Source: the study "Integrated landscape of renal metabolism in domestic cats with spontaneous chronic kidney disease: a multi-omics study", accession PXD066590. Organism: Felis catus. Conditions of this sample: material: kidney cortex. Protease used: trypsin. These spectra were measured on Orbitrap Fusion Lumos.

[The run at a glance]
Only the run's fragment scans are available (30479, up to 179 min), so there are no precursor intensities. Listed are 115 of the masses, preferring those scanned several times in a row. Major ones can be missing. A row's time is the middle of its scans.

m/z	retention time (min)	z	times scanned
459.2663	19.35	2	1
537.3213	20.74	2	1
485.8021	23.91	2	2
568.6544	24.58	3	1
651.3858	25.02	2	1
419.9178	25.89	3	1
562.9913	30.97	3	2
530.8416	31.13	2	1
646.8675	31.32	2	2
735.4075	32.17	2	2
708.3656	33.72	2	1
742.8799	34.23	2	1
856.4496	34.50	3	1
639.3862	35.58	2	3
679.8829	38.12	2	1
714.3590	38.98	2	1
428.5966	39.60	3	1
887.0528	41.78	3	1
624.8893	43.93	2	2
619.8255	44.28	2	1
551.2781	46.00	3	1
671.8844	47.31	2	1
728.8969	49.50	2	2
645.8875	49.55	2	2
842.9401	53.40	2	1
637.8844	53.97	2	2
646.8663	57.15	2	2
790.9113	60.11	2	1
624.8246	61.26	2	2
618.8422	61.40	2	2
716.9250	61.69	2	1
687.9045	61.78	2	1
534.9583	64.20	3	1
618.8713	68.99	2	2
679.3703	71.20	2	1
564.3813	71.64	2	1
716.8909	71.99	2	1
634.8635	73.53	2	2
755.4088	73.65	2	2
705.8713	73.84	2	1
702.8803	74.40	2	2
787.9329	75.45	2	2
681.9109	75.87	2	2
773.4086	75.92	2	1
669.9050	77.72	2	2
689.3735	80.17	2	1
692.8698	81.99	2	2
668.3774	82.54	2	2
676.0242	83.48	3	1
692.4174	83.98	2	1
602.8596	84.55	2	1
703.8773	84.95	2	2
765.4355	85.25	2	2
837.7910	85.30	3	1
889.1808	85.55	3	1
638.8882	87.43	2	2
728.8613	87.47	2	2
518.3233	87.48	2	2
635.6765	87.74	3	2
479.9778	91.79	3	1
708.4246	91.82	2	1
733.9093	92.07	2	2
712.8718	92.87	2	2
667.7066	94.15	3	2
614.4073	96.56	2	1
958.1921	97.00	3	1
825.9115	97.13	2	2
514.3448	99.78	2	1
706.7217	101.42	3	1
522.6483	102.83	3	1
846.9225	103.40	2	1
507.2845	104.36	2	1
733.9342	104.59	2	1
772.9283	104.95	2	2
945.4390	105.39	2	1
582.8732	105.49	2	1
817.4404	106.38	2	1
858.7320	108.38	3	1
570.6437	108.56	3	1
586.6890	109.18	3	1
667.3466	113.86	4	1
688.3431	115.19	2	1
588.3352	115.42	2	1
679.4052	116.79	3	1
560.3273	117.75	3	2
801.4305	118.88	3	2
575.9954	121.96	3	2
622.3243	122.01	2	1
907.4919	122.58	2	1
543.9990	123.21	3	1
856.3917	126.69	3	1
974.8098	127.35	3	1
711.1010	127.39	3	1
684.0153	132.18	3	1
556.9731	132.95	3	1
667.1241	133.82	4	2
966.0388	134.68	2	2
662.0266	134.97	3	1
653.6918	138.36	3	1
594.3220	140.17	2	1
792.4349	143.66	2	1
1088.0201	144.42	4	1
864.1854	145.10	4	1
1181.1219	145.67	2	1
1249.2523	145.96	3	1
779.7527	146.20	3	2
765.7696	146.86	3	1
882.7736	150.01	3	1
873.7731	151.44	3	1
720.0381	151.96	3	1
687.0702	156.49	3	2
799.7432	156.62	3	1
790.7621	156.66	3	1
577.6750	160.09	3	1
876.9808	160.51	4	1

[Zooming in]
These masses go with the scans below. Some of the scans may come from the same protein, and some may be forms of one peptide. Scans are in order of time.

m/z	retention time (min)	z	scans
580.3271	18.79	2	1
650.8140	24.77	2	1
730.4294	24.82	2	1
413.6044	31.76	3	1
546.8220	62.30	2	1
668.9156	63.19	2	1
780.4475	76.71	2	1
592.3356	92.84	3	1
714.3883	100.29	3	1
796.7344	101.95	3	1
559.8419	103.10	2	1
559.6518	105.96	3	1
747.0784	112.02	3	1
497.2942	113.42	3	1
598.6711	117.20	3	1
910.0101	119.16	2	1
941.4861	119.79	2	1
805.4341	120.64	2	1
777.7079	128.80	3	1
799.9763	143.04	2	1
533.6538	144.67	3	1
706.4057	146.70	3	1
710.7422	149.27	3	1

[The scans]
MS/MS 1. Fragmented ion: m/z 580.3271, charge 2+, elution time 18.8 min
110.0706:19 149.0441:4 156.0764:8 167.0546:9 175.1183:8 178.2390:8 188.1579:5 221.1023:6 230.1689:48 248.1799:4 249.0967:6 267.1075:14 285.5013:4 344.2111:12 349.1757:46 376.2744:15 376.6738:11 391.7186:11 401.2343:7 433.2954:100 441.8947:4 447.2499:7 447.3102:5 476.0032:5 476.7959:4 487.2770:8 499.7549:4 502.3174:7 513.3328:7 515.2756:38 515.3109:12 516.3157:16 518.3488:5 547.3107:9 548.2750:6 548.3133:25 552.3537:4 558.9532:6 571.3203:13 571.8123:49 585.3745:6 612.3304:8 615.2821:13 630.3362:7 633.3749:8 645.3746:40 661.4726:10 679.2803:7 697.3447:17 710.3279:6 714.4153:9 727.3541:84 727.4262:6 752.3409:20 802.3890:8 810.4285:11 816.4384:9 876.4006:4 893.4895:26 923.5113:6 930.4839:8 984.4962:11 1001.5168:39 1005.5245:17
Explained peaks: 376.27 (y1 +K[TMT6plex]); 433.30 (y2 +G); 645.37 (y4 +PN[Deamidated]); 816.44 (y6 +GN); 344.21 (b1 +[TMT6plex]-N); 401.23 (b2 +G); 515.28 (b3 +N); 612.33 (b4 +P); 727.35 (b5 +N[Deamidated]); 710.33 (b5-NH3); 487.28 (a3); 571.32 (precursor-H2O++); 571.81 (precursor-NH3++); 230.17 (whole tag)
Proposed peptide: [TMT6plex]-NGNPN[Deamidated]GK[TMT6plex]
ID confidence: near certain, 99%
Next best: nothing close

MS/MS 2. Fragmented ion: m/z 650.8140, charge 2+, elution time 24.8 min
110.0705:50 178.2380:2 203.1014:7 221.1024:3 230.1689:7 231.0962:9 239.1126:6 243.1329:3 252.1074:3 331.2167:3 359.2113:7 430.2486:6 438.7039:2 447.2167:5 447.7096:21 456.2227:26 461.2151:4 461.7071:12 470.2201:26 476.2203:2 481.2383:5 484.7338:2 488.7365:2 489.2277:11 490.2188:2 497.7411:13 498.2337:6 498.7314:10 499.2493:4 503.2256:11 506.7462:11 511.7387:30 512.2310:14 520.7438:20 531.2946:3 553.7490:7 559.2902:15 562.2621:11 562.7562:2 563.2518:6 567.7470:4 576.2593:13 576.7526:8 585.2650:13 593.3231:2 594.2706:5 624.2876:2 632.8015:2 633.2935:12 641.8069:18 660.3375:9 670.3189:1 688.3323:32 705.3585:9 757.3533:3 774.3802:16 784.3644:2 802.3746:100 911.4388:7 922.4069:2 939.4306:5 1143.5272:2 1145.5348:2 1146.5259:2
Explained peaks: 499.25 (y4); 359.21 (b1 +[TMT6plex]-E); 430.25 (b2 +A); 559.29 (b3 +E); 688.33 (b4 +E); 802.37 (b5 +N); 939.43 (b6 +H); 470.22 (b6++); 520.74 (b7++ +T); 585.27 (b8++ +E); 243.13 (y2-H2O); 481.24 (y4-H2O); 670.32 (b4-H2O); 784.36 (b5-H2O); 922.41 (b6-NH3); 461.22 (b6-H2O++); 461.71 (b6-NH3++); 511.74 (b7-H2O++); 512.23 (b7-NH3++); 576.26 (b8-H2O++); 576.75 (b8-NH3++); 331.22 (a1); 531.29 (a3); 660.34 (a4); 774.38 (a5); 911.44 (a6); 641.81 (precursor-H2O++); 203.10 (TE-CO internal); 221.10 (HT-H2O internal); 231.10 (TE internal); 239.11 (HT internal); 252.11 (NH internal); 110.07 (imm H); 230.17 (whole tag)
Proposed peptide: [TMT6plex]-EAEENHTEL
ID confidence: near certain, 99%
Next best: nothing close

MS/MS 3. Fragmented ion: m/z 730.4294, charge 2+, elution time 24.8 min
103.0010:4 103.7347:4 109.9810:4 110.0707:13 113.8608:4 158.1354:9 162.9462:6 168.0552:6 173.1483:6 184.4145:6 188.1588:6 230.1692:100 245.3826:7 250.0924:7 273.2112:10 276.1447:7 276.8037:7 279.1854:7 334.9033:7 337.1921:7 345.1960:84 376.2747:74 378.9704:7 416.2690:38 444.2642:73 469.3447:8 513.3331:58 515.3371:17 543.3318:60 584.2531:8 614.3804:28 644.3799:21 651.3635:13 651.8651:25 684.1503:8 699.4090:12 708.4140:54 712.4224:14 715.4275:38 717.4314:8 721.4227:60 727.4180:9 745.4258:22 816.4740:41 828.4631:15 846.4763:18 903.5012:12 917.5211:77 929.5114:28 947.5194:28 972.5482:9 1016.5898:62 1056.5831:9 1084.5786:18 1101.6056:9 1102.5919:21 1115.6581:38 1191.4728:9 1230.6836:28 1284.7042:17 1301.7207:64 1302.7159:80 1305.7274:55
Explained peaks: 376.27 (y1 +K[TMT6plex]); 513.33 (y2 +H); 614.38 (y3 +T); 715.43 (y4 +T); 816.47 (y5 +T); 917.52 (y6 +T); 1016.59 (y7 +V); 1115.66 (y8 +V); 345.20 (b1 +[TMT6plex]-D); 444.26 (b2 +V); 543.33 (b3 +V); 644.38 (b4 +T); 745.43 (b5 +T); 846.48 (b6 +T); 947.52 (b7 +T); 1084.58 (b8 +H); 727.42 (b5-H2O); 828.46 (b6-H2O); 929.51 (b7-H2O); 416.27 (a2); 515.34 (a3); 717.43 (a5); 1056.58 (a8); 721.42 (precursor-H2O++); 110.07 (imm H); 230.17 (whole tag)
Proposed peptide: [TMT6plex]-DVVTTTTHK[TMT6plex]
ID confidence: near certain, 99%
Next best: nothing close

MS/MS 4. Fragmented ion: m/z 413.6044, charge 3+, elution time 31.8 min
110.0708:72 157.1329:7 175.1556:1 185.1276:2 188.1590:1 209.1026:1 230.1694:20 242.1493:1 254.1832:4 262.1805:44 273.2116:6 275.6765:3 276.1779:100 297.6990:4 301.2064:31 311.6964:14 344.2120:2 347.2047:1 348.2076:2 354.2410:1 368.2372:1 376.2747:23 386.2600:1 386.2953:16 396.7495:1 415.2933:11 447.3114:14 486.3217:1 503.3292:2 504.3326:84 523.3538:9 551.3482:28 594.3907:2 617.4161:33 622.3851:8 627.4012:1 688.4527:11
Explained peaks: 376.27 (y1 +K[TMT6plex]); 447.31 (y2 +A); 504.33 (y3 +G); 617.42 (y4 +L); 688.45 (y5 +A); 301.21 (b1 +[TMT6plex]-A); 551.35 (b3 +LH); 276.18 (b3++); 622.39 (b4 +A); 311.70 (b4++); 368.24 (b5++ +L); 396.75 (b6++ +G); 486.32 (y3-H2O); 273.21 (a1); 386.30 (a2); 523.35 (a3); 594.39 (a4); 157.13 (AL-CO internal); 185.13 (AL internal); 209.10 (HA internal); 242.15 (ALG internal); 110.07 (imm H); 230.17 (whole tag)
Proposed peptide: [TMT6plex]-ALHALGAK[TMT6plex]
ID confidence: near certain, 99%
Next best: nothing close

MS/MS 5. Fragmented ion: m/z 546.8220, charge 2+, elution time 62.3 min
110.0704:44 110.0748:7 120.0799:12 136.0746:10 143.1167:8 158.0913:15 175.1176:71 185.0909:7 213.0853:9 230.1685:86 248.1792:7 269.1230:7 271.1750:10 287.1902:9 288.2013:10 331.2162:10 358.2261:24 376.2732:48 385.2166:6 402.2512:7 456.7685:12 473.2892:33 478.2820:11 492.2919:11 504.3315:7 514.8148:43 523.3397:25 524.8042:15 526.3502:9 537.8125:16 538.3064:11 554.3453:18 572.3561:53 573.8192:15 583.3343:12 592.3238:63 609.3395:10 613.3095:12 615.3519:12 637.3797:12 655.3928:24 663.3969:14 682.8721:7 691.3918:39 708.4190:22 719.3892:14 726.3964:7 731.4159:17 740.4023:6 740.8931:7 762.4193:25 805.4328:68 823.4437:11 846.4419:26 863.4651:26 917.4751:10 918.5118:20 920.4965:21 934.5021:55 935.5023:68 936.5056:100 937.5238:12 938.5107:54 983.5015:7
Explained peaks: 175.12 (y1 +R); 288.20 (y2 +L); 615.35 (y5 +NVN); 762.42 (y6 +F); 331.22 (b1 +[TMT6plex]-T); 478.28 (b2 +F); 592.32 (b3 +N); 691.39 (b4 +V); 805.43 (b5 +N); 918.51 (b6 +L); 158.09 (y1-NH3); 271.18 (y2-NH3); 385.22 (y3-NH3); 663.40 (a4); 537.81 (precursor-H2O++); 538.31 (precursor-NH3++); 120.08 (imm F); 230.17 (whole tag)
Proposed peptide: [TMT6plex]-TFNVNLR
ID confidence: near certain, 98%
Next best: nothing close

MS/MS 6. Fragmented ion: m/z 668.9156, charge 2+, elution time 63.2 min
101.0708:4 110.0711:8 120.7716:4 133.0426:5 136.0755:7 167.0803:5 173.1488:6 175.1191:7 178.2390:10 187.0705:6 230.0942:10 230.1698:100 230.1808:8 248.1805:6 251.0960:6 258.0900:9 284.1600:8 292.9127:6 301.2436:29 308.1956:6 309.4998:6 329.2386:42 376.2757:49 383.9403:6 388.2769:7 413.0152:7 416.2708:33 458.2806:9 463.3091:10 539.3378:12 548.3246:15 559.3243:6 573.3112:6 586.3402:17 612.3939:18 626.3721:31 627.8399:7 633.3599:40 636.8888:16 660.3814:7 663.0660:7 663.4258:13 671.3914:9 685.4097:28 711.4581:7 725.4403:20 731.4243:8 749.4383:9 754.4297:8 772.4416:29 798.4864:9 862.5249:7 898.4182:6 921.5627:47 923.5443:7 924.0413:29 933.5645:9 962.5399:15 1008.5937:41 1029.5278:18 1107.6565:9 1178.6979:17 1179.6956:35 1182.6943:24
Explained peaks: 376.28 (y1 +K[TMT6plex]); 539.34 (y2 +Y); 626.37 (y3 +S); 725.44 (y4 +V); 921.56 (y6 +PV); 1008.59 (y7 +S); 329.24 (b1 +[TMT6plex]-V); 416.27 (b2 +S); 612.39 (b4 +PV); 711.46 (b5 +V); 798.49 (b6 +S); 301.24 (a1); 388.28 (a2); 284.16 (SPV internal); 136.08 (imm Y); 230.17 (whole tag)
Proposed peptide: [TMT6plex]-VSPVVSYK[TMT6plex]
ID confidence: near certain, 99%
Next best: nothing close

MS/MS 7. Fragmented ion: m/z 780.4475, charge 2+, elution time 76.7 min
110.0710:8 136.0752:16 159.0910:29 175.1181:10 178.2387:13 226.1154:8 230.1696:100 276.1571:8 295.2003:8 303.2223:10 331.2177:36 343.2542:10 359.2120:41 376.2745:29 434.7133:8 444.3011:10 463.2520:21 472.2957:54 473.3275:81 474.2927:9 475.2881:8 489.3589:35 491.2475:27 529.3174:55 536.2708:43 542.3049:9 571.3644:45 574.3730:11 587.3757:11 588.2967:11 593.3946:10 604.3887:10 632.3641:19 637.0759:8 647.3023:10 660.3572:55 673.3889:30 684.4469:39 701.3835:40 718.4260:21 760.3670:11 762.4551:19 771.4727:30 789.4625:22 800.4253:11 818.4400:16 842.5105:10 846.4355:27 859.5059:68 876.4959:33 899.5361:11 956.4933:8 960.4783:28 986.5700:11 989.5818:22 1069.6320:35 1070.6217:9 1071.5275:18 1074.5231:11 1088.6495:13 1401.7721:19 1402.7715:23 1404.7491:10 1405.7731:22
Explained peaks: 376.27 (y1 +K[TMT6plex]); 489.36 (y2 +L); 604.39 (y3 +D); 762.46 (y5 +GT); 859.51 (y6 +P); 1069.63 (y8 +PL); 331.22 (b1 +[TMT6plex]-T); 491.25 (b2 +C[Carbamidomethyl]); 588.30 (b3 +P); 701.38 (b4 +L); 956.49 (b7 +PGT); 1071.53 (b8 +D); 303.22 (a1); 463.25 (a2); 673.39 (a4); 230.17 (whole tag)
Proposed peptide: [TMT6plex]-TC[Carbamidomethyl]PLPGTDLK[TMT6plex]
ID confidence: near certain, 99%
Next best: nothing close

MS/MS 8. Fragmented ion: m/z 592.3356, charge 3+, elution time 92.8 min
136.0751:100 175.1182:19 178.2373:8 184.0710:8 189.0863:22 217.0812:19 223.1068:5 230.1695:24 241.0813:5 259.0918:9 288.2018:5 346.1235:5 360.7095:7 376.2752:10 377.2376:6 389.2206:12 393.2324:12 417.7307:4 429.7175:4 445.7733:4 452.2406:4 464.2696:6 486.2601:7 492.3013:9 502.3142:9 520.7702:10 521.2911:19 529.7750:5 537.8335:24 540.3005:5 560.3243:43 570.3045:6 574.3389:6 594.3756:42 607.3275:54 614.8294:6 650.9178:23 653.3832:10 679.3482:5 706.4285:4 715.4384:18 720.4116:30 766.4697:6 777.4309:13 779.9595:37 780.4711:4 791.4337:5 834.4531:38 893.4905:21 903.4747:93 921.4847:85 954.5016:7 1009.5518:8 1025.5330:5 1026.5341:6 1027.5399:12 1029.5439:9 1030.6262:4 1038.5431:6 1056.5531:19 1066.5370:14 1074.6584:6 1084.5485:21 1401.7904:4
Explained peaks: 175.12 (y1 +R); 445.77 (y5++); 502.31 (y6++ +I); 1074.66 (y7 +A); 537.83 (y7++); 594.38 (y8++ +L); 650.92 (y9++ +I); 715.44 (y10++ +E); 779.96 (y11++ +E); 217.08 (b2 +SE); 346.12 (b3 +E); 706.43 (y10-H2O++); 189.09 (a2); 230.17 (whole tag)
Proposed peptide: SEEEILAINK[TMT6plex]PFR
ID confidence: near certain, 99%
Next best: nothing close

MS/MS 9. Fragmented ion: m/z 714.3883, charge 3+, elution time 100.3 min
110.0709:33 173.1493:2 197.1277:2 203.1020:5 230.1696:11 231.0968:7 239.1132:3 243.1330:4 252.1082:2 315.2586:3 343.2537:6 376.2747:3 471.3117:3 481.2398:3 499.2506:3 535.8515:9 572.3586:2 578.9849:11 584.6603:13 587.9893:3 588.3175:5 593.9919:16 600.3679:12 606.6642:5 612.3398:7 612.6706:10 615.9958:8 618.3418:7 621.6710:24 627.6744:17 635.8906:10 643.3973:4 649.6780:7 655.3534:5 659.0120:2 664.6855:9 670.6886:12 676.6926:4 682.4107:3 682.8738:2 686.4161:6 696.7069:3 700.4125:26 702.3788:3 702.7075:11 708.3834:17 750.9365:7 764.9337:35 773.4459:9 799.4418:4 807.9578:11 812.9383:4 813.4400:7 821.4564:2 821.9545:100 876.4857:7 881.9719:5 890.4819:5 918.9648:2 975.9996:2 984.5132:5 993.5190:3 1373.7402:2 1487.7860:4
Explained peaks: 499.25 (y4); 343.25 (b1 +[TMT6plex]-I); 471.31 (b2 +Q); 535.85 (b5++ +ELK[TMT6plex]); 600.37 (b6++ +E); 635.89 (b7++ +A); 700.41 (b8++ +E); 764.93 (b9++ +E); 821.95 (b10++ +N); 890.48 (b11++ +H); 243.13 (y2-H2O); 481.24 (y4-H2O); 813.44 (b10-NH3++); 881.97 (b11-NH3++); 315.26 (a1); 572.36 (a3); 708.38 (precursor-H2O+++); 203.10 (TE-CO internal); 231.10 (TE internal); 239.11 (HT internal); 252.11 (NH internal); 110.07 (imm H); 230.17 (whole tag)
Proposed peptide: [TMT6plex]-IQELK[TMT6plex]EAEENHTEL
ID confidence: near certain, 99%
Next best: nothing close

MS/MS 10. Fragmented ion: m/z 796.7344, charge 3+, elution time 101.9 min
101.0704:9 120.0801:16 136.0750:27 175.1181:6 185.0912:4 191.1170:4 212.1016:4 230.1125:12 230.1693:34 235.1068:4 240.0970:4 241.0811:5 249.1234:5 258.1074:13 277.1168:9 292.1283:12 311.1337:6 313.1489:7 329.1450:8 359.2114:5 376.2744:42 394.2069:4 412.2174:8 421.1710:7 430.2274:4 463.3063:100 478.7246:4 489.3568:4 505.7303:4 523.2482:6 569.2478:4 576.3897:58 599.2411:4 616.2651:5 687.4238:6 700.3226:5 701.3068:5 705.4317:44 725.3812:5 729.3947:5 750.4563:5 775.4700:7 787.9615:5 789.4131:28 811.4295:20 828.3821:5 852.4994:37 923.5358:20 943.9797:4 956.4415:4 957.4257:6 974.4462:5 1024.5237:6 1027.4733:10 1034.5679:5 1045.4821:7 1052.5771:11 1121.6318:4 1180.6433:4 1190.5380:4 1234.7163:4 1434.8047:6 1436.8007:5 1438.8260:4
Explained peaks: 376.27 (y1 +K[TMT6plex]); 463.31 (y2 +S); 576.39 (y3 +I); 705.43 (y4 +E); 852.50 (y5 +F); 923.54 (y6 +A); 1052.58 (y7 +E); 1180.64 (y8 +Q); 230.11 (b2 +QT); 430.23 (b4 +TV); 974.45 (b9); 1045.48 (b10 +A); 687.42 (y4-H2O); 1034.57 (y7-H2O); 212.10 (b2-H2O); 313.15 (b3-H2O); 412.22 (b4-H2O); 700.32 (b7-H2O); 701.31 (b7-NH3); 828.38 (b8-H2O); 956.44 (b9-H2O); 957.43 (b9-NH3); 1027.47 (b10-H2O); 1190.54 (b11-H2O); 101.07 (a1); 235.11 (AY internal); 240.10 (QE-H2O internal); 249.12 (FE-CO internal); 258.11 (QE internal); 277.12 (FE internal); 292.13 (YQ internal); 311.13 (QEA-H2O internal); 329.15 (QEA internal); 421.17 (YQE internal); 120.08 (imm F); 136.08 (imm Y); 230.17 (whole tag)
Proposed peptide: QTTVSNSQQAYQEAFEISK[TMT6plex]
ID confidence: near certain, 99%
Next best: nothing close

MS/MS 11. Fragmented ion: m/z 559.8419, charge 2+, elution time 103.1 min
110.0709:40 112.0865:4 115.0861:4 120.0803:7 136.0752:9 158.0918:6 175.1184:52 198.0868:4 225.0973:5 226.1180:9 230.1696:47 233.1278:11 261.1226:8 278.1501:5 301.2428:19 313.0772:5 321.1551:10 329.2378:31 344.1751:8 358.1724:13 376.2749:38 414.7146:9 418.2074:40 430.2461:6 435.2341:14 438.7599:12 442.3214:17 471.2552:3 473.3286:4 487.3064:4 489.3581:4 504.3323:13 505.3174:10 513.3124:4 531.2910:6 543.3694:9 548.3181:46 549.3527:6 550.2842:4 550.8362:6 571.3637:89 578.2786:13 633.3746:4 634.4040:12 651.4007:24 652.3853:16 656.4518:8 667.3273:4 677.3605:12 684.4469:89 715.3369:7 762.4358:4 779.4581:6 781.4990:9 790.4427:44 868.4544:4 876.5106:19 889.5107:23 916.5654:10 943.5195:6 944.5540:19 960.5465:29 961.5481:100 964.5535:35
Explained peaks: 175.12 (y1 +R); 435.23 (y3 +PY); 548.32 (y4 +L); 677.36 (y5 +E); 790.44 (y6 +L); 329.24 (b1 +[TMT6plex]-V); 442.32 (b2 +L); 571.36 (b3 +E); 684.45 (b4 +L); 781.50 (b5 +P); 944.55 (b6 +Y); 158.09 (y1-NH3); 321.16 (y2-NH3); 418.21 (y3-NH3); 531.29 (y4-NH3); 301.24 (a1); 543.37 (a3); 656.45 (a4); 916.57 (a6); 550.84 (precursor-H2O++); 233.13 (PY-CO internal); 261.12 (PY internal); 112.09 (imm R-NH3); 136.08 (imm Y); 230.17 (whole tag)
Proposed peptide: [TMT6plex]-VLELPYR
ID confidence: near certain, 99%
Next best: nothing close

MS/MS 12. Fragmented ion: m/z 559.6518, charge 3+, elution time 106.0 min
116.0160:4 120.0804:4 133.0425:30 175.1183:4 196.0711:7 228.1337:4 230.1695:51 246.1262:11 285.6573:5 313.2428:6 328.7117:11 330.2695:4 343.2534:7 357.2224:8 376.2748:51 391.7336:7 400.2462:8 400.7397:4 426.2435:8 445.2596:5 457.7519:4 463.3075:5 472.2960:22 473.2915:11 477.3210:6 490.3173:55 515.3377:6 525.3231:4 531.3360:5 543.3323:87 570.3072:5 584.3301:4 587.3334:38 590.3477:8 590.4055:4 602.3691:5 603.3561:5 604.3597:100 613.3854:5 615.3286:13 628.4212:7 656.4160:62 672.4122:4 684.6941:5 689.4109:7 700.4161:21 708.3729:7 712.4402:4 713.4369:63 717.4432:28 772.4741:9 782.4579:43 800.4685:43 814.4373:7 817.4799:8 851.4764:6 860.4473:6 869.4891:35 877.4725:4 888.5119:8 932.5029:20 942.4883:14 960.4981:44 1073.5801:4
Explained peaks: 376.27 (y1 +K[TMT6plex]); 490.32 (y2 +N); 604.36 (y3 +N); 717.44 (y4 +L); 877.47 (y5 +C[Carbamidomethyl]); 343.25 (b1 +[TMT6plex]-L); 472.30 (b2 +E); 543.33 (b3 +A); 656.42 (b4 +L); 713.44 (b5 +G); 800.47 (b6 +S); 960.50 (b7 +C[Carbamidomethyl]); 1073.58 (b8 +L); 473.29 (y2-NH3); 587.33 (y3-NH3); 700.42 (y4-NH3); 860.45 (y5-NH3); 525.32 (b3-H2O); 782.46 (b6-H2O); 942.49 (b7-H2O); 515.34 (a3); 628.42 (a4); 772.47 (a6); 932.50 (a7); 228.13 (LN internal); 133.04 (imm C(cam)); 230.17 (whole tag)
Proposed peptide: [TMT6plex]-LEALGSC[Carbamidomethyl]LNNK[TMT6plex]
ID confidence: near certain, 99%
Next best: nothing close

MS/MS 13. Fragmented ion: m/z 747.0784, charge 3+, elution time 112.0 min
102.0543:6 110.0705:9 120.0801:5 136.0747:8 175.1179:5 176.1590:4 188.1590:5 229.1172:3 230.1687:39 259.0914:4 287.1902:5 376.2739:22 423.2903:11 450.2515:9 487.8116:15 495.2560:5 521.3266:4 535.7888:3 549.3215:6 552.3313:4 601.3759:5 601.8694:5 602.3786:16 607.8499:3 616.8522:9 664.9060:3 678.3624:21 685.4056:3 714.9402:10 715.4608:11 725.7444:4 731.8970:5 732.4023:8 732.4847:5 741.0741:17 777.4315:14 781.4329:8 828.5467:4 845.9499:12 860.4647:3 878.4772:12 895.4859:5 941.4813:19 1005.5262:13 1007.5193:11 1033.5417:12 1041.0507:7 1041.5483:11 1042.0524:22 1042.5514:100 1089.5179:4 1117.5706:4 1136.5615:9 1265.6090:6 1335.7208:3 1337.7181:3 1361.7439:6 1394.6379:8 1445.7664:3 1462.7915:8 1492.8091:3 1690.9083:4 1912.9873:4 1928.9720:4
Explained peaks: 376.27 (y1 +K[TMT6plex]); 732.48 (y4 +LSR); 423.29 (y5++ +L); 487.81 (y6++ +E); 552.33 (y7++ +E); 616.85 (y8++ +E); 1361.74 (y9 +E); 1462.79 (y10 +T); 731.90 (y10++); 781.43 (y11++ +V); 1690.91 (y12 +E); 845.95 (y12++); 895.49 (y13++ +V); 287.19 (b1 +[TMT6plex]-G); 450.25 (b2 +Y); 549.32 (b3 +V); 678.36 (b4 +E); 777.43 (b5 +V); 878.48 (b6 +T); 1007.52 (b7 +E); 1136.56 (b8 +E); 1265.61 (b9 +E); 1394.64 (b10 +E); 602.38 (y3-NH3); 715.46 (y4-NH3); 828.55 (y5-NH3); 607.85 (y8-H2O++); 1445.77 (y10-NH3); 860.46 (b6-H2O); 521.33 (a3); 741.07 (precursor-H2O+++); 229.12 (VE internal); 259.09 (EE internal); 102.05 (imm E); 136.07 (imm Y); 230.17 (whole tag); 732.40 (y10++ isotope)
Proposed peptide: [TMT6plex]-GYVEVTEEEELLSRK[TMT6plex]
ID confidence: near certain, 99%
Next best: nothing close

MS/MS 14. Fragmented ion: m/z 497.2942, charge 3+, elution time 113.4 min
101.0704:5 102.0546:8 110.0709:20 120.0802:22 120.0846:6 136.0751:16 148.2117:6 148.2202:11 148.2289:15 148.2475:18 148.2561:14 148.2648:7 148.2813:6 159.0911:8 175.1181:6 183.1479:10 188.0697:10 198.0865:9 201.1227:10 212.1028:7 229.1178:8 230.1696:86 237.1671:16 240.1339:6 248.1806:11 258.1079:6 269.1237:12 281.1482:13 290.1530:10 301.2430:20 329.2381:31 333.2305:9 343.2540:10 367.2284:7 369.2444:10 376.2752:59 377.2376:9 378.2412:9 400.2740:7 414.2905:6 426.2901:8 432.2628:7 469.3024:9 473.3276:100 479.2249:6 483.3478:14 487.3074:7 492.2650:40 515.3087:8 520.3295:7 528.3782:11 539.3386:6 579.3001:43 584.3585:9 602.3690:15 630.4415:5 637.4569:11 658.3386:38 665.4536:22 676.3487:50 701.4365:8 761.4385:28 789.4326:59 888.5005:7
Explained peaks: 376.28 (y1 +K[TMT6plex]); 473.33 (y2 +P); 237.17 (y2++); 602.37 (y3 +E); 701.44 (y4 +V); 377.24 (b1 +[TMT6plex]-F); 492.27 (b2 +D); 676.35 (b4 +PS); 789.43 (b5 +I); 888.50 (b6 +V); 584.36 (y3-H2O); 658.34 (b4-H2O); 761.44 (a5); 201.12 (SI internal); 229.12 (VE internal); 102.05 (imm E); 120.08 (imm F); 230.17 (whole tag)
Proposed peptide: [TMT6plex]-FDPSIVEPK[TMT6plex]
ID confidence: near certain, 99%
Next best: nothing close

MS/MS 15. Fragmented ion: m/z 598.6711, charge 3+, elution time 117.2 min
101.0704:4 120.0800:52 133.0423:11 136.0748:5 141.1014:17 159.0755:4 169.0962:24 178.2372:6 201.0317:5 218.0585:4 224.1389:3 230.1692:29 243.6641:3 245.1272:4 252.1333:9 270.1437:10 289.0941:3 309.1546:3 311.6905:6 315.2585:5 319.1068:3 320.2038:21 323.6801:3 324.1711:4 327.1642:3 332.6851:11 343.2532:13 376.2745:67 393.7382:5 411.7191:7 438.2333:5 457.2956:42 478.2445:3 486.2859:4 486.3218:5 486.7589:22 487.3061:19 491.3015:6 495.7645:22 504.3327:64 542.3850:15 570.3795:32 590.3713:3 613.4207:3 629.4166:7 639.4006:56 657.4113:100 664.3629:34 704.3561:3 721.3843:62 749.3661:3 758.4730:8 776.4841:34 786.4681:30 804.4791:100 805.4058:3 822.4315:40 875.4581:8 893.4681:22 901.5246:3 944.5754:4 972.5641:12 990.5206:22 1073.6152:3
Explained peaks: 376.27 (y1 +K[TMT6plex]); 504.33 (y2 +Q); 664.36 (y3 +C[Carbamidomethyl]); 332.69 (y3++); 721.38 (y4 +G); 822.43 (y5 +T); 411.72 (y5++); 893.47 (y6 +A); 990.52 (y7 +P); 495.76 (y7++); 343.25 (b1 +[TMT6plex]-L); 457.30 (b2 +N); 570.38 (b3 +I); 657.41 (b4 +S); 804.48 (b5 +F); 901.52 (b6 +P); 972.56 (b7 +A); 1073.62 (b8 +T); 486.32 (y2-H2O); 487.31 (y2-NH3); 324.17 (y3-NH3++); 704.36 (y4-NH3); 805.41 (y5-NH3); 875.46 (y6-H2O); 438.23 (y6-H2O++); 486.76 (y7-H2O++); 639.40 (b4-H2O); 786.47 (b5-H2O); 315.26 (a1); 542.39 (a3); 629.42 (a4); 776.48 (a5); 944.58 (a7); 141.10 (PA-CO internal); 159.08 (TG internal); 169.10 (PA internal); 218.06 (GC[Carbamidomethyl] internal); 245.13 (FP internal); 252.13 (PAT-H2O internal); 270.14 (PAT internal); 289.09 (C[Carbamidomethyl]Q internal); 319.11 (TGC[Carbamidomethyl] internal); 327.16 (PATG internal); 101.07 (imm Q); 120.08 (imm F); 133.04 (imm C(cam)); 230.17 (whole tag)
Proposed peptide: [TMT6plex]-LNISFPATGC[Carbamidomethyl]QK[TMT6plex]
ID confidence: near certain, 99%
Next best: nothing close

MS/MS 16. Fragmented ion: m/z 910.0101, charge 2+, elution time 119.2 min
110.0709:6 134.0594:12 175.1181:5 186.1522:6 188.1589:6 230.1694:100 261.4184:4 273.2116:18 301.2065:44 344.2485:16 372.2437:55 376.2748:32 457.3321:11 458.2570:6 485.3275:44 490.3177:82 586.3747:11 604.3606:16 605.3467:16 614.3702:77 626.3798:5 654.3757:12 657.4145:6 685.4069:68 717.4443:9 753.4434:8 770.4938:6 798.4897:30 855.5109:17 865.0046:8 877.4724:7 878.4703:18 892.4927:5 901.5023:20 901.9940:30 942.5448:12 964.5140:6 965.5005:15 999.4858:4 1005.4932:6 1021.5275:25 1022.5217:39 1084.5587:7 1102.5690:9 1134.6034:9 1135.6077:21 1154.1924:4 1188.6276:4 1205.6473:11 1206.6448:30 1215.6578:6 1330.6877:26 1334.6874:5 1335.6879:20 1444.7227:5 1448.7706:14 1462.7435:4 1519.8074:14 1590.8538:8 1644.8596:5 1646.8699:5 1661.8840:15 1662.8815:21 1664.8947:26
Compared with scan 12, this peptide measures about 142.07 Da heavier. Shared peaks include scan 12's y1, y2, y3, y4 and y5. Moved by the same mass: that scan's b1 to 485.33 (b3 here), b2 to 614.37 (b4 here), b3 to 685.41 (b5 here), b4 to 798.49 (b6 here), b5 to 855.51 (b7 here).
Explained peaks: 376.27 (y1 +K[TMT6plex]); 490.32 (y2 +N); 604.36 (y3 +N); 717.44 (y4 +L); 877.47 (y5 +C[Carbamidomethyl]); 964.51 (y6 +S); 1021.53 (y7 +G); 1134.60 (y8 +L); 1205.65 (y9 +A); 1334.69 (y10 +E); 301.21 (b1 +[TMT6plex]-A); 372.24 (b2 +A); 485.33 (b3 +L); 614.37 (b4 +E); 685.41 (b5 +A); 798.49 (b6 +L); 855.51 (b7 +G); 942.54 (b8 +S); 1102.57 (b9 +C[Carbamidomethyl]); 1215.66 (b10 +L); 1188.63 (y9-NH3); 1084.56 (b9-H2O); 273.21 (a1); 344.25 (a2); 457.33 (a3); 586.37 (a4); 657.41 (a5); 770.49 (a6); 901.50 (precursor-NH3++); 230.17 (whole tag)
Proposed peptide: [TMT6plex]-AALEALGSC[Carbamidomethyl]LNNK[TMT6plex]
ID confidence: near certain, 99%
Next best: nothing close

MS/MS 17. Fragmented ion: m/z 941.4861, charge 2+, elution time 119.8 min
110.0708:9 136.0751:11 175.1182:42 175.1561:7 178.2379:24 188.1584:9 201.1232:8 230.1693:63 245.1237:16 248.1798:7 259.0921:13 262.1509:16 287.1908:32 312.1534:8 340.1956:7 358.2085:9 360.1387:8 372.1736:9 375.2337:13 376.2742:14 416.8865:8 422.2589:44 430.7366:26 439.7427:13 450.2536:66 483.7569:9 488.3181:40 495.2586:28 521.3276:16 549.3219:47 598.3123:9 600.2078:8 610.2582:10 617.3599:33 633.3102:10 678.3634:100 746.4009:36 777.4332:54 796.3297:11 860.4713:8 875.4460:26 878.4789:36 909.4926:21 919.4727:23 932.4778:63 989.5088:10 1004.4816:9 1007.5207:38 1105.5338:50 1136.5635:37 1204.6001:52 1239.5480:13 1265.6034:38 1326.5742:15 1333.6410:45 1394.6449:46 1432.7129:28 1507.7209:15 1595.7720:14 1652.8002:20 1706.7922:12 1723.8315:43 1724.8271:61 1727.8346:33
Against scan 13, this peptide measures about 357.26 Da lighter. The peaks in common include scan 13's b3, b4, b5, b6, b7, b8, b9 and b10. Moved by the same mass: scan 13's y4 to 375.23 (y3 here), y9 to 1004.48 (y8 here), y10 to 1105.53 (y9 here), y12 to 1333.64 (y11 here).
Explained peaks: 175.12 (y1 +R); 262.15 (y2 +S); 375.23 (y3 +L); 488.32 (y4 +L); 617.36 (y5 +E); 746.40 (y6 +E); 875.45 (y7 +E); 1004.48 (y8 +E); 1105.53 (y9 +T); 1204.60 (y10 +V); 1333.64 (y11 +E); 1432.71 (y12 +V); 1595.77 (y13 +Y); 287.19 (b1 +[TMT6plex]-G); 450.25 (b2 +Y); 549.32 (b3 +V); 678.36 (b4 +E); 777.43 (b5 +V); 878.48 (b6 +T); 1007.52 (b7 +E); 1136.56 (b8 +E); 1265.60 (b9 +E); 1394.64 (b10 +E); 1507.72 (b11 +L); 245.12 (y2-NH3); 358.21 (y3-NH3); 860.47 (b6-H2O); 989.51 (b7-H2O); 422.26 (a2); 521.33 (a3); 932.48 (precursor-H2O++); 201.12 (VT internal); 259.09 (EE internal); 360.14 (TEE internal); 372.17 (EEL internal); 136.08 (imm Y); 230.17 (whole tag)
Proposed peptide: [TMT6plex]-GYVEVTEEEELLSR
ID confidence: near certain, 99%
Next best: nothing close

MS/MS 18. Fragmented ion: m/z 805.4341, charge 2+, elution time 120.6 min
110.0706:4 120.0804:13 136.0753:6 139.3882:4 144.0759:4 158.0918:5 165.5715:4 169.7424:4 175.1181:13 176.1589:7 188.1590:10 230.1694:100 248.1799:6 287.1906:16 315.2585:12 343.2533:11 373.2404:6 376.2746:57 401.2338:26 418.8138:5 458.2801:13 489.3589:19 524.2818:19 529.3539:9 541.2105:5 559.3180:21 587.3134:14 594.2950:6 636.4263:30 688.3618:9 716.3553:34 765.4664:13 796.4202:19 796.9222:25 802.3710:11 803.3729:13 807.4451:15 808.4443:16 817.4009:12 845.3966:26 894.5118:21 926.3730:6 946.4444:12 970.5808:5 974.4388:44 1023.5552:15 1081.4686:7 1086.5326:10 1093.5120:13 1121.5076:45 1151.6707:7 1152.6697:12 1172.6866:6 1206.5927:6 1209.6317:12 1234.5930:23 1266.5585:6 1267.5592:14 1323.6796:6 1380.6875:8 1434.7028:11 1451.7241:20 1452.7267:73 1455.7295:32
Explained peaks: 376.27 (y1 +K[TMT6plex]); 489.36 (y2 +I); 636.43 (y3 +F); 765.47 (y4 +E); 894.51 (y5 +E); 1023.56 (y6 +E); 1209.63 (y7 +W); 1323.68 (y8 +N); 287.19 (b1 +[TMT6plex]-G); 401.23 (b2 +N); 587.31 (b3 +W); 716.36 (b4 +E); 845.40 (b5 +E); 974.44 (b6 +E); 1121.51 (b7 +F); 1234.59 (b8 +I); 373.24 (a2); 559.32 (a3); 688.36 (a4); 817.40 (a5); 946.44 (a6); 1093.51 (a7); 1206.59 (a8); 796.42 (precursor-H2O++); 796.92 (precursor-NH3++); 120.08 (imm F); 230.17 (whole tag)
Proposed peptide: [TMT6plex]-GNWEEEFIK[TMT6plex]
ID confidence: near certain, 99%
Next best: nothing close

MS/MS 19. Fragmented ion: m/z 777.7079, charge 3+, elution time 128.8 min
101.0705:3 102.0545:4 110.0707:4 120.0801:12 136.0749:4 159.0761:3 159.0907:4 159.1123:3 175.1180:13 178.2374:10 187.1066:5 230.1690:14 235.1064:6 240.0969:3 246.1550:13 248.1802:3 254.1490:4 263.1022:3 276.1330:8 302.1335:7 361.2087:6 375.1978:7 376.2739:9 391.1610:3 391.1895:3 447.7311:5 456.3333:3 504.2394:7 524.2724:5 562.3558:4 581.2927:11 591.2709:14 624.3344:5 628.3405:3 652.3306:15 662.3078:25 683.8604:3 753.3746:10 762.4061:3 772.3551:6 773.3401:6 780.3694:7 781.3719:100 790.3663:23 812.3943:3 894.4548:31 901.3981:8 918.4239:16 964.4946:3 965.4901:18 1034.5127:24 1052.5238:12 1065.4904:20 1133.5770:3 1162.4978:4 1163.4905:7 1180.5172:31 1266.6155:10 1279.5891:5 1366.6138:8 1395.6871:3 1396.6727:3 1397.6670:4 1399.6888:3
Explained peaks: 175.12 (y1 +R); 246.16 (y2 +A); 375.20 (y3 +E); 504.24 (y4 +E); 591.27 (y5 +S); 662.31 (y6 +A); 790.37 (y7 +Q); 918.42 (y8 +Q); 1065.49 (y9 +F); 1180.52 (y10 +D); 1279.59 (y11 +V); 1366.61 (y12 +S); 361.21 (b1 +[TMT6plex]-M); 524.27 (b2 +Y); 581.29 (b3 +G); 652.33 (b4 +A); 781.37 (b5 +E); 894.45 (b6 +L); 965.49 (b7 +A); 1052.52 (b8 +S); 1266.62 (b10 +VD); 772.36 (y7-H2O); 773.34 (y7-NH3); 901.40 (y8-NH3); 1162.50 (y10-H2O); 1163.49 (y10-NH3); 1034.51 (b8-H2O); 1133.58 (b9-H2O); 1395.69 (b11-H2O); 624.33 (a4); 753.37 (a5); 159.08 (AS internal); 159.11 (SV-CO internal); 187.11 (SV internal); 235.11 (DF-CO internal); 263.10 (DF internal); 276.13 (FQ internal); 302.13 (SVD internal); 391.16 (DFQ internal); 101.07 (imm Q); 102.05 (imm E); 120.08 (imm F); 136.07 (imm Y); 230.17 (whole tag)
Proposed peptide: [TMT6plex]-MYGAELASVDFQQASEEAR
ID confidence: near certain, 99%
Next best: nothing close

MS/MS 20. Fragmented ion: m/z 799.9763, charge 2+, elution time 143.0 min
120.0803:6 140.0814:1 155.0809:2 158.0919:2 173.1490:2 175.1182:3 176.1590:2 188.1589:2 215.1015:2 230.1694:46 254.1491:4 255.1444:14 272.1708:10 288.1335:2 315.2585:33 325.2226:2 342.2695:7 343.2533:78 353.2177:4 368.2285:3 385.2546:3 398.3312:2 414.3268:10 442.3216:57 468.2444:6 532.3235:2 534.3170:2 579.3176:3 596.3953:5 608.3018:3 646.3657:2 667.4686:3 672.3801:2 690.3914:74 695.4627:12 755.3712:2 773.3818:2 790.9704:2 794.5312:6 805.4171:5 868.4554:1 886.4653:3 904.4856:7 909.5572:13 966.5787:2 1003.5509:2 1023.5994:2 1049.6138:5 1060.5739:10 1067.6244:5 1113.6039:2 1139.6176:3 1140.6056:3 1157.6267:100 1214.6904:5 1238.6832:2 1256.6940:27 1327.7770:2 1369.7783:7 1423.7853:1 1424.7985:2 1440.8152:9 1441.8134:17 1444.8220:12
Explained peaks: 175.12 (y1 +R); 272.17 (y2 +P); 385.25 (y3 +L); 532.32 (y4 +F); 690.39 (y6 +GT); 805.42 (y7 +D); 904.49 (y8 +V); 1003.55 (y9 +V); 1060.57 (y10 +G); 1157.63 (y11 +P); 579.32 (y11++); 1256.69 (y12 +V); 343.25 (b1 +[TMT6plex]-I); 442.32 (b2 +V); 596.40 (b4 +PG); 695.46 (b5 +V); 794.53 (b6 +V); 909.56 (b7 +D); 966.58 (b8 +G); 1067.62 (b9 +T); 1214.69 (b10 +F); 1327.78 (b11 +L); 158.09 (y1-NH3); 255.14 (y2-NH3); 368.23 (y3-NH3); 672.38 (y6-H2O); 1139.62 (y11-H2O); 1140.61 (y11-NH3); 1238.68 (y12-H2O); 1049.61 (b9-H2O); 315.26 (a1); 414.33 (a2); 667.47 (a5); 790.97 (precursor-H2O++); 155.08 (PG internal); 215.10 (VD internal); 254.15 (VPG internal); 353.22 (VPGV internal); 468.24 (PGVVD internal); 120.08 (imm F); 230.17 (whole tag)
Proposed peptide: [TMT6plex]-IVPGVVDGTFLPR
ID confidence: near certain, 99%
Next best: nothing close

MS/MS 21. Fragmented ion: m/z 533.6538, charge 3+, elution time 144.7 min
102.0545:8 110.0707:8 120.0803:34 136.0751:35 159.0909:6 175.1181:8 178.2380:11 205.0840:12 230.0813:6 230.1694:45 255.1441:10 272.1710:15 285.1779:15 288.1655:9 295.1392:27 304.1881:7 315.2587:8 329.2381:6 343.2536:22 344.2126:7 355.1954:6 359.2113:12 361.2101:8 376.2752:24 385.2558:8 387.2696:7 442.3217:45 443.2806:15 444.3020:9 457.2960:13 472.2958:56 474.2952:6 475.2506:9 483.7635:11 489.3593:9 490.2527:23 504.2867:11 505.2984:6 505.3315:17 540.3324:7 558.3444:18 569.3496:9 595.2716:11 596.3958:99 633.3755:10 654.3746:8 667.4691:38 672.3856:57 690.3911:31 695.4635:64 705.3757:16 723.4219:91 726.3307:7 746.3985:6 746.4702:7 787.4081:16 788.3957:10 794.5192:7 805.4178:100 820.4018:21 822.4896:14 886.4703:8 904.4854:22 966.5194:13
Same neutral mass as scan 20, in a different charge state, but 2 min later. Shared peaks include that scan's b4, b5, y1, y2, y3, y6, y7 and y8.
Explained peaks: 175.12 (y1 +R); 272.17 (y2 +P); 385.26 (y3 +L); 633.38 (y5 +TF); 690.39 (y6 +G); 805.42 (y7 +D); 904.49 (y8 +V); 343.25 (b1 +[TMT6plex]-I); 442.32 (b2 +V); 596.40 (b4 +PG); 695.46 (b5 +V); 255.14 (y2-NH3); 672.39 (y6-H2O); 787.41 (y7-H2O); 788.40 (y7-NH3); 886.47 (y8-H2O); 315.26 (a1); 667.47 (a5); 120.08 (imm F); 230.17 (whole tag)
Proposed peptide: [TMT6plex]-IVPGVVDGTFLPR
ID confidence: near certain, 99%
Next best: nothing close

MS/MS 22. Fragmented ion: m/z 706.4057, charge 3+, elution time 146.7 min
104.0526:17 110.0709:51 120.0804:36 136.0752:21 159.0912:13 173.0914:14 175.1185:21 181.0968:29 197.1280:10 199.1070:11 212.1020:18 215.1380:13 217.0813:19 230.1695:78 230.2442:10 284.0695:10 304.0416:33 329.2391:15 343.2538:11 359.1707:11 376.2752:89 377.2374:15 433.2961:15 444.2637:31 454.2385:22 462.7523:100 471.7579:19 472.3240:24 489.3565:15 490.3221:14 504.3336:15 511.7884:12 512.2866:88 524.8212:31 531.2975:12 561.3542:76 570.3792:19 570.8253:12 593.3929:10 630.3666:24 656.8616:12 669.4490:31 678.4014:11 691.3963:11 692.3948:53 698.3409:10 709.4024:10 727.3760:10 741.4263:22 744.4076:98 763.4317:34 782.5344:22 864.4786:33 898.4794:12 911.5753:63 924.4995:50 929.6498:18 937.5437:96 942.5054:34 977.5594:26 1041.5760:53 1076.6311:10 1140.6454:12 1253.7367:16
Explained peaks: 376.28 (y1 +K[TMT6plex]); 504.33 (y2 +Q); 561.35 (y3 +G); 692.39 (y4 +M); 763.43 (y5 +A); 864.48 (y6 +T); 977.56 (y7 +L); 1076.63 (y8 +V); 329.24 (b1 +[TMT6plex]-V); 444.26 (b2 +N[Deamidated]); 531.30 (b3 +S); 630.37 (b4 +V); 744.41 (b5 +N); 942.51 (b7 +PT); 1041.58 (b8 +V); 1140.65 (b9 +V); 1253.74 (b10 +L); 678.40 (y11-H2O++); 727.38 (b5-NH3); 924.50 (b7-H2O); 104.05 (imm M); 230.17 (whole tag)
Proposed peptide: [TMT6plex]-VN[Deamidated]SVNPTVVLTAMGQK[TMT6plex]
ID confidence: near certain, 99%
Next best: nothing close

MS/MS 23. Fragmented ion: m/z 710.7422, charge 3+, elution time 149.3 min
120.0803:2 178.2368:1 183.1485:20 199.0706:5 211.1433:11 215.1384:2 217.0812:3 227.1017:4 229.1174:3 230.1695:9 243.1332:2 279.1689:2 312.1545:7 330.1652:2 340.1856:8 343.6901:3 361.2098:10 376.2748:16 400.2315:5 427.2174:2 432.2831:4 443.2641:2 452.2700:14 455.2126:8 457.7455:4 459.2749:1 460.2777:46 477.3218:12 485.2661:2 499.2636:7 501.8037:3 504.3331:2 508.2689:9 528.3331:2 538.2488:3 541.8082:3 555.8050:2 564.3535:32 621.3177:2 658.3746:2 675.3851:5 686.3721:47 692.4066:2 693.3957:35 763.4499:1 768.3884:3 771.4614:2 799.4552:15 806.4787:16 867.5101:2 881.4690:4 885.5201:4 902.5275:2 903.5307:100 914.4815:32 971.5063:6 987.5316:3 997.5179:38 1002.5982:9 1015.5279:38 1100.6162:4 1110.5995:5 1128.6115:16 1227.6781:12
Explained peaks: 376.27 (y1 +K[TMT6plex]); 477.32 (y2 +T); 564.35 (y3 +S); 693.40 (y4 +E); 806.48 (y5 +L); 903.53 (y6 +P); 452.27 (y6++); 1002.60 (y7 +V); 501.80 (y7++); 361.21 (b1 +[TMT6plex]-M); 460.28 (b2 +V); 686.37 (b4 +PE); 799.46 (b5 +L); 914.48 (b6 +D); 1015.53 (b7 +T); 1128.61 (b8 +I); 1227.68 (b9 +V); 675.39 (y4-H2O); 443.26 (y6-H2O++); 997.52 (b7-H2O); 1110.60 (b8-H2O); 432.28 (a2); 658.37 (a4); 771.46 (a5); 987.53 (a7); 1100.62 (a8); 183.15 (PL-CO internal); 199.07 (DT-H2O internal); 211.14 (PL internal); 215.14 (TI internal); 217.08 (DT internal); 227.10 (PE internal); 229.12 (LD internal); 243.13 (EL internal); 312.15 (LDT-H2O internal); 330.17 (LDT internal); 340.19 (PEL internal); 427.22 (PLES internal); 455.21 (PELD internal); 230.17 (whole tag)
Proposed peptide: [TMT6plex]-MVPELDTIVPLESTK[TMT6plex]
ID confidence: near certain, 99%
Next best: nothing close

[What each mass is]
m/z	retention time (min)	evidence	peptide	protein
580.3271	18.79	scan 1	[TMT6plex]-NGNPN[Deamidated]GK[TMT6plex]	CES2
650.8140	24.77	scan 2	[TMT6plex]-EAEENHTEL	CES2
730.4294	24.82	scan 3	[TMT6plex]-DVVTTTTHK[TMT6plex]	SHMT2
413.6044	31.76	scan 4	[TMT6plex]-ALHALGAK[TMT6plex]	Carbonyl reductase [NADPH] 2-like (A0ABI7Y459)
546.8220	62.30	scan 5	[TMT6plex]-TFNVNLR	Carbonyl reductase [NADPH] 2-like (A0ABI7Y459)
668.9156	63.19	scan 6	[TMT6plex]-VSPVVSYK[TMT6plex]	ITGAV
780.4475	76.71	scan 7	[TMT6plex]-TC[Carbamidomethyl]PLPGTDLK[TMT6plex]	ITGAV
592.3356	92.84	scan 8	SEEEILAINK[TMT6plex]PFR	CES2
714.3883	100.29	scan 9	[TMT6plex]-IQELK[TMT6plex]EAEENHTEL	CES2
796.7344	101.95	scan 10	QTTVSNSQQAYQEAFEISK[TMT6plex]	YWHAB
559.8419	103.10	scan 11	[TMT6plex]-VLELPYR	SERPINB1
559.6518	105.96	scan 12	[TMT6plex]-LEALGSC[Carbamidomethyl]LNNK[TMT6plex]	SHMT2
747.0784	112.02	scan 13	[TMT6plex]-GYVEVTEEEELLSRK[TMT6plex]	CES2
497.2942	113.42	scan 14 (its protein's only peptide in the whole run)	[TMT6plex]-FDPSIVEPK[TMT6plex]	NFKB2 (rests on one peptide)
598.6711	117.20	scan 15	[TMT6plex]-LNISFPATGC[Carbamidomethyl]QK[TMT6plex]	RPS6
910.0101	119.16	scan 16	[TMT6plex]-AALEALGSC[Carbamidomethyl]LNNK[TMT6plex]	SHMT2
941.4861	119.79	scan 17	[TMT6plex]-GYVEVTEEEELLSR	CES2
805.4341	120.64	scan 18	[TMT6plex]-GNWEEEFIK[TMT6plex]	SERPINB1
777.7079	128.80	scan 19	[TMT6plex]-MYGAELASVDFQQASEEAR	SERPINB1
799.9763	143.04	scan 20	[TMT6plex]-IVPGVVDGTFLPR	CES2
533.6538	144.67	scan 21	[TMT6plex]-IVPGVVDGTFLPR	CES2
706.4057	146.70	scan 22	[TMT6plex]-VN[Deamidated]SVNPTVVLTAMGQK[TMT6plex]	Carbonyl reductase [NADPH] 2-like (A0ABI7Y459)
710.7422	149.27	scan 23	[TMT6plex]-MVPELDTIVPLESTK[TMT6plex]	PCCB

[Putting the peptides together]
- Scans 1, 2, 8, 9, 13, 17, 20 and 21: 7 peptides of Carboxylic ester hydrolase (CES2, A0ABI7W7D5). These scans cover residues 315-340, 489-503, 514-520 and 563-576 of its 611 residues.
- Scans 3, 12 and 16: 3 peptides of Serine hydroxymethyltransferase (SHMT2, A0ABI7YGU1). These scans cover residues 411-423 and 600-608 of its 832 residues.
- Scans 4, 5 and 22: 3 peptides of Carbonyl reductase [NADPH] 2-like (A0ABI7Y459). These scans cover residues 96-103, 173-179 and 244-259 of its 314 residues.
- Scans 6 and 7: 2 peptides of Integrin subunit alpha V (ITGAV, A0ABI7YCS4). These scans cover residues 489-498 and 755-762 of its 1061 residues.
- Scans 11, 18 and 19: 3 peptides of Serpin domain-containing protein (SERPINB1, A0ABI7ZJH1). These scans cover residues 187-205, 245-253 and 292-298 of its 469 residues.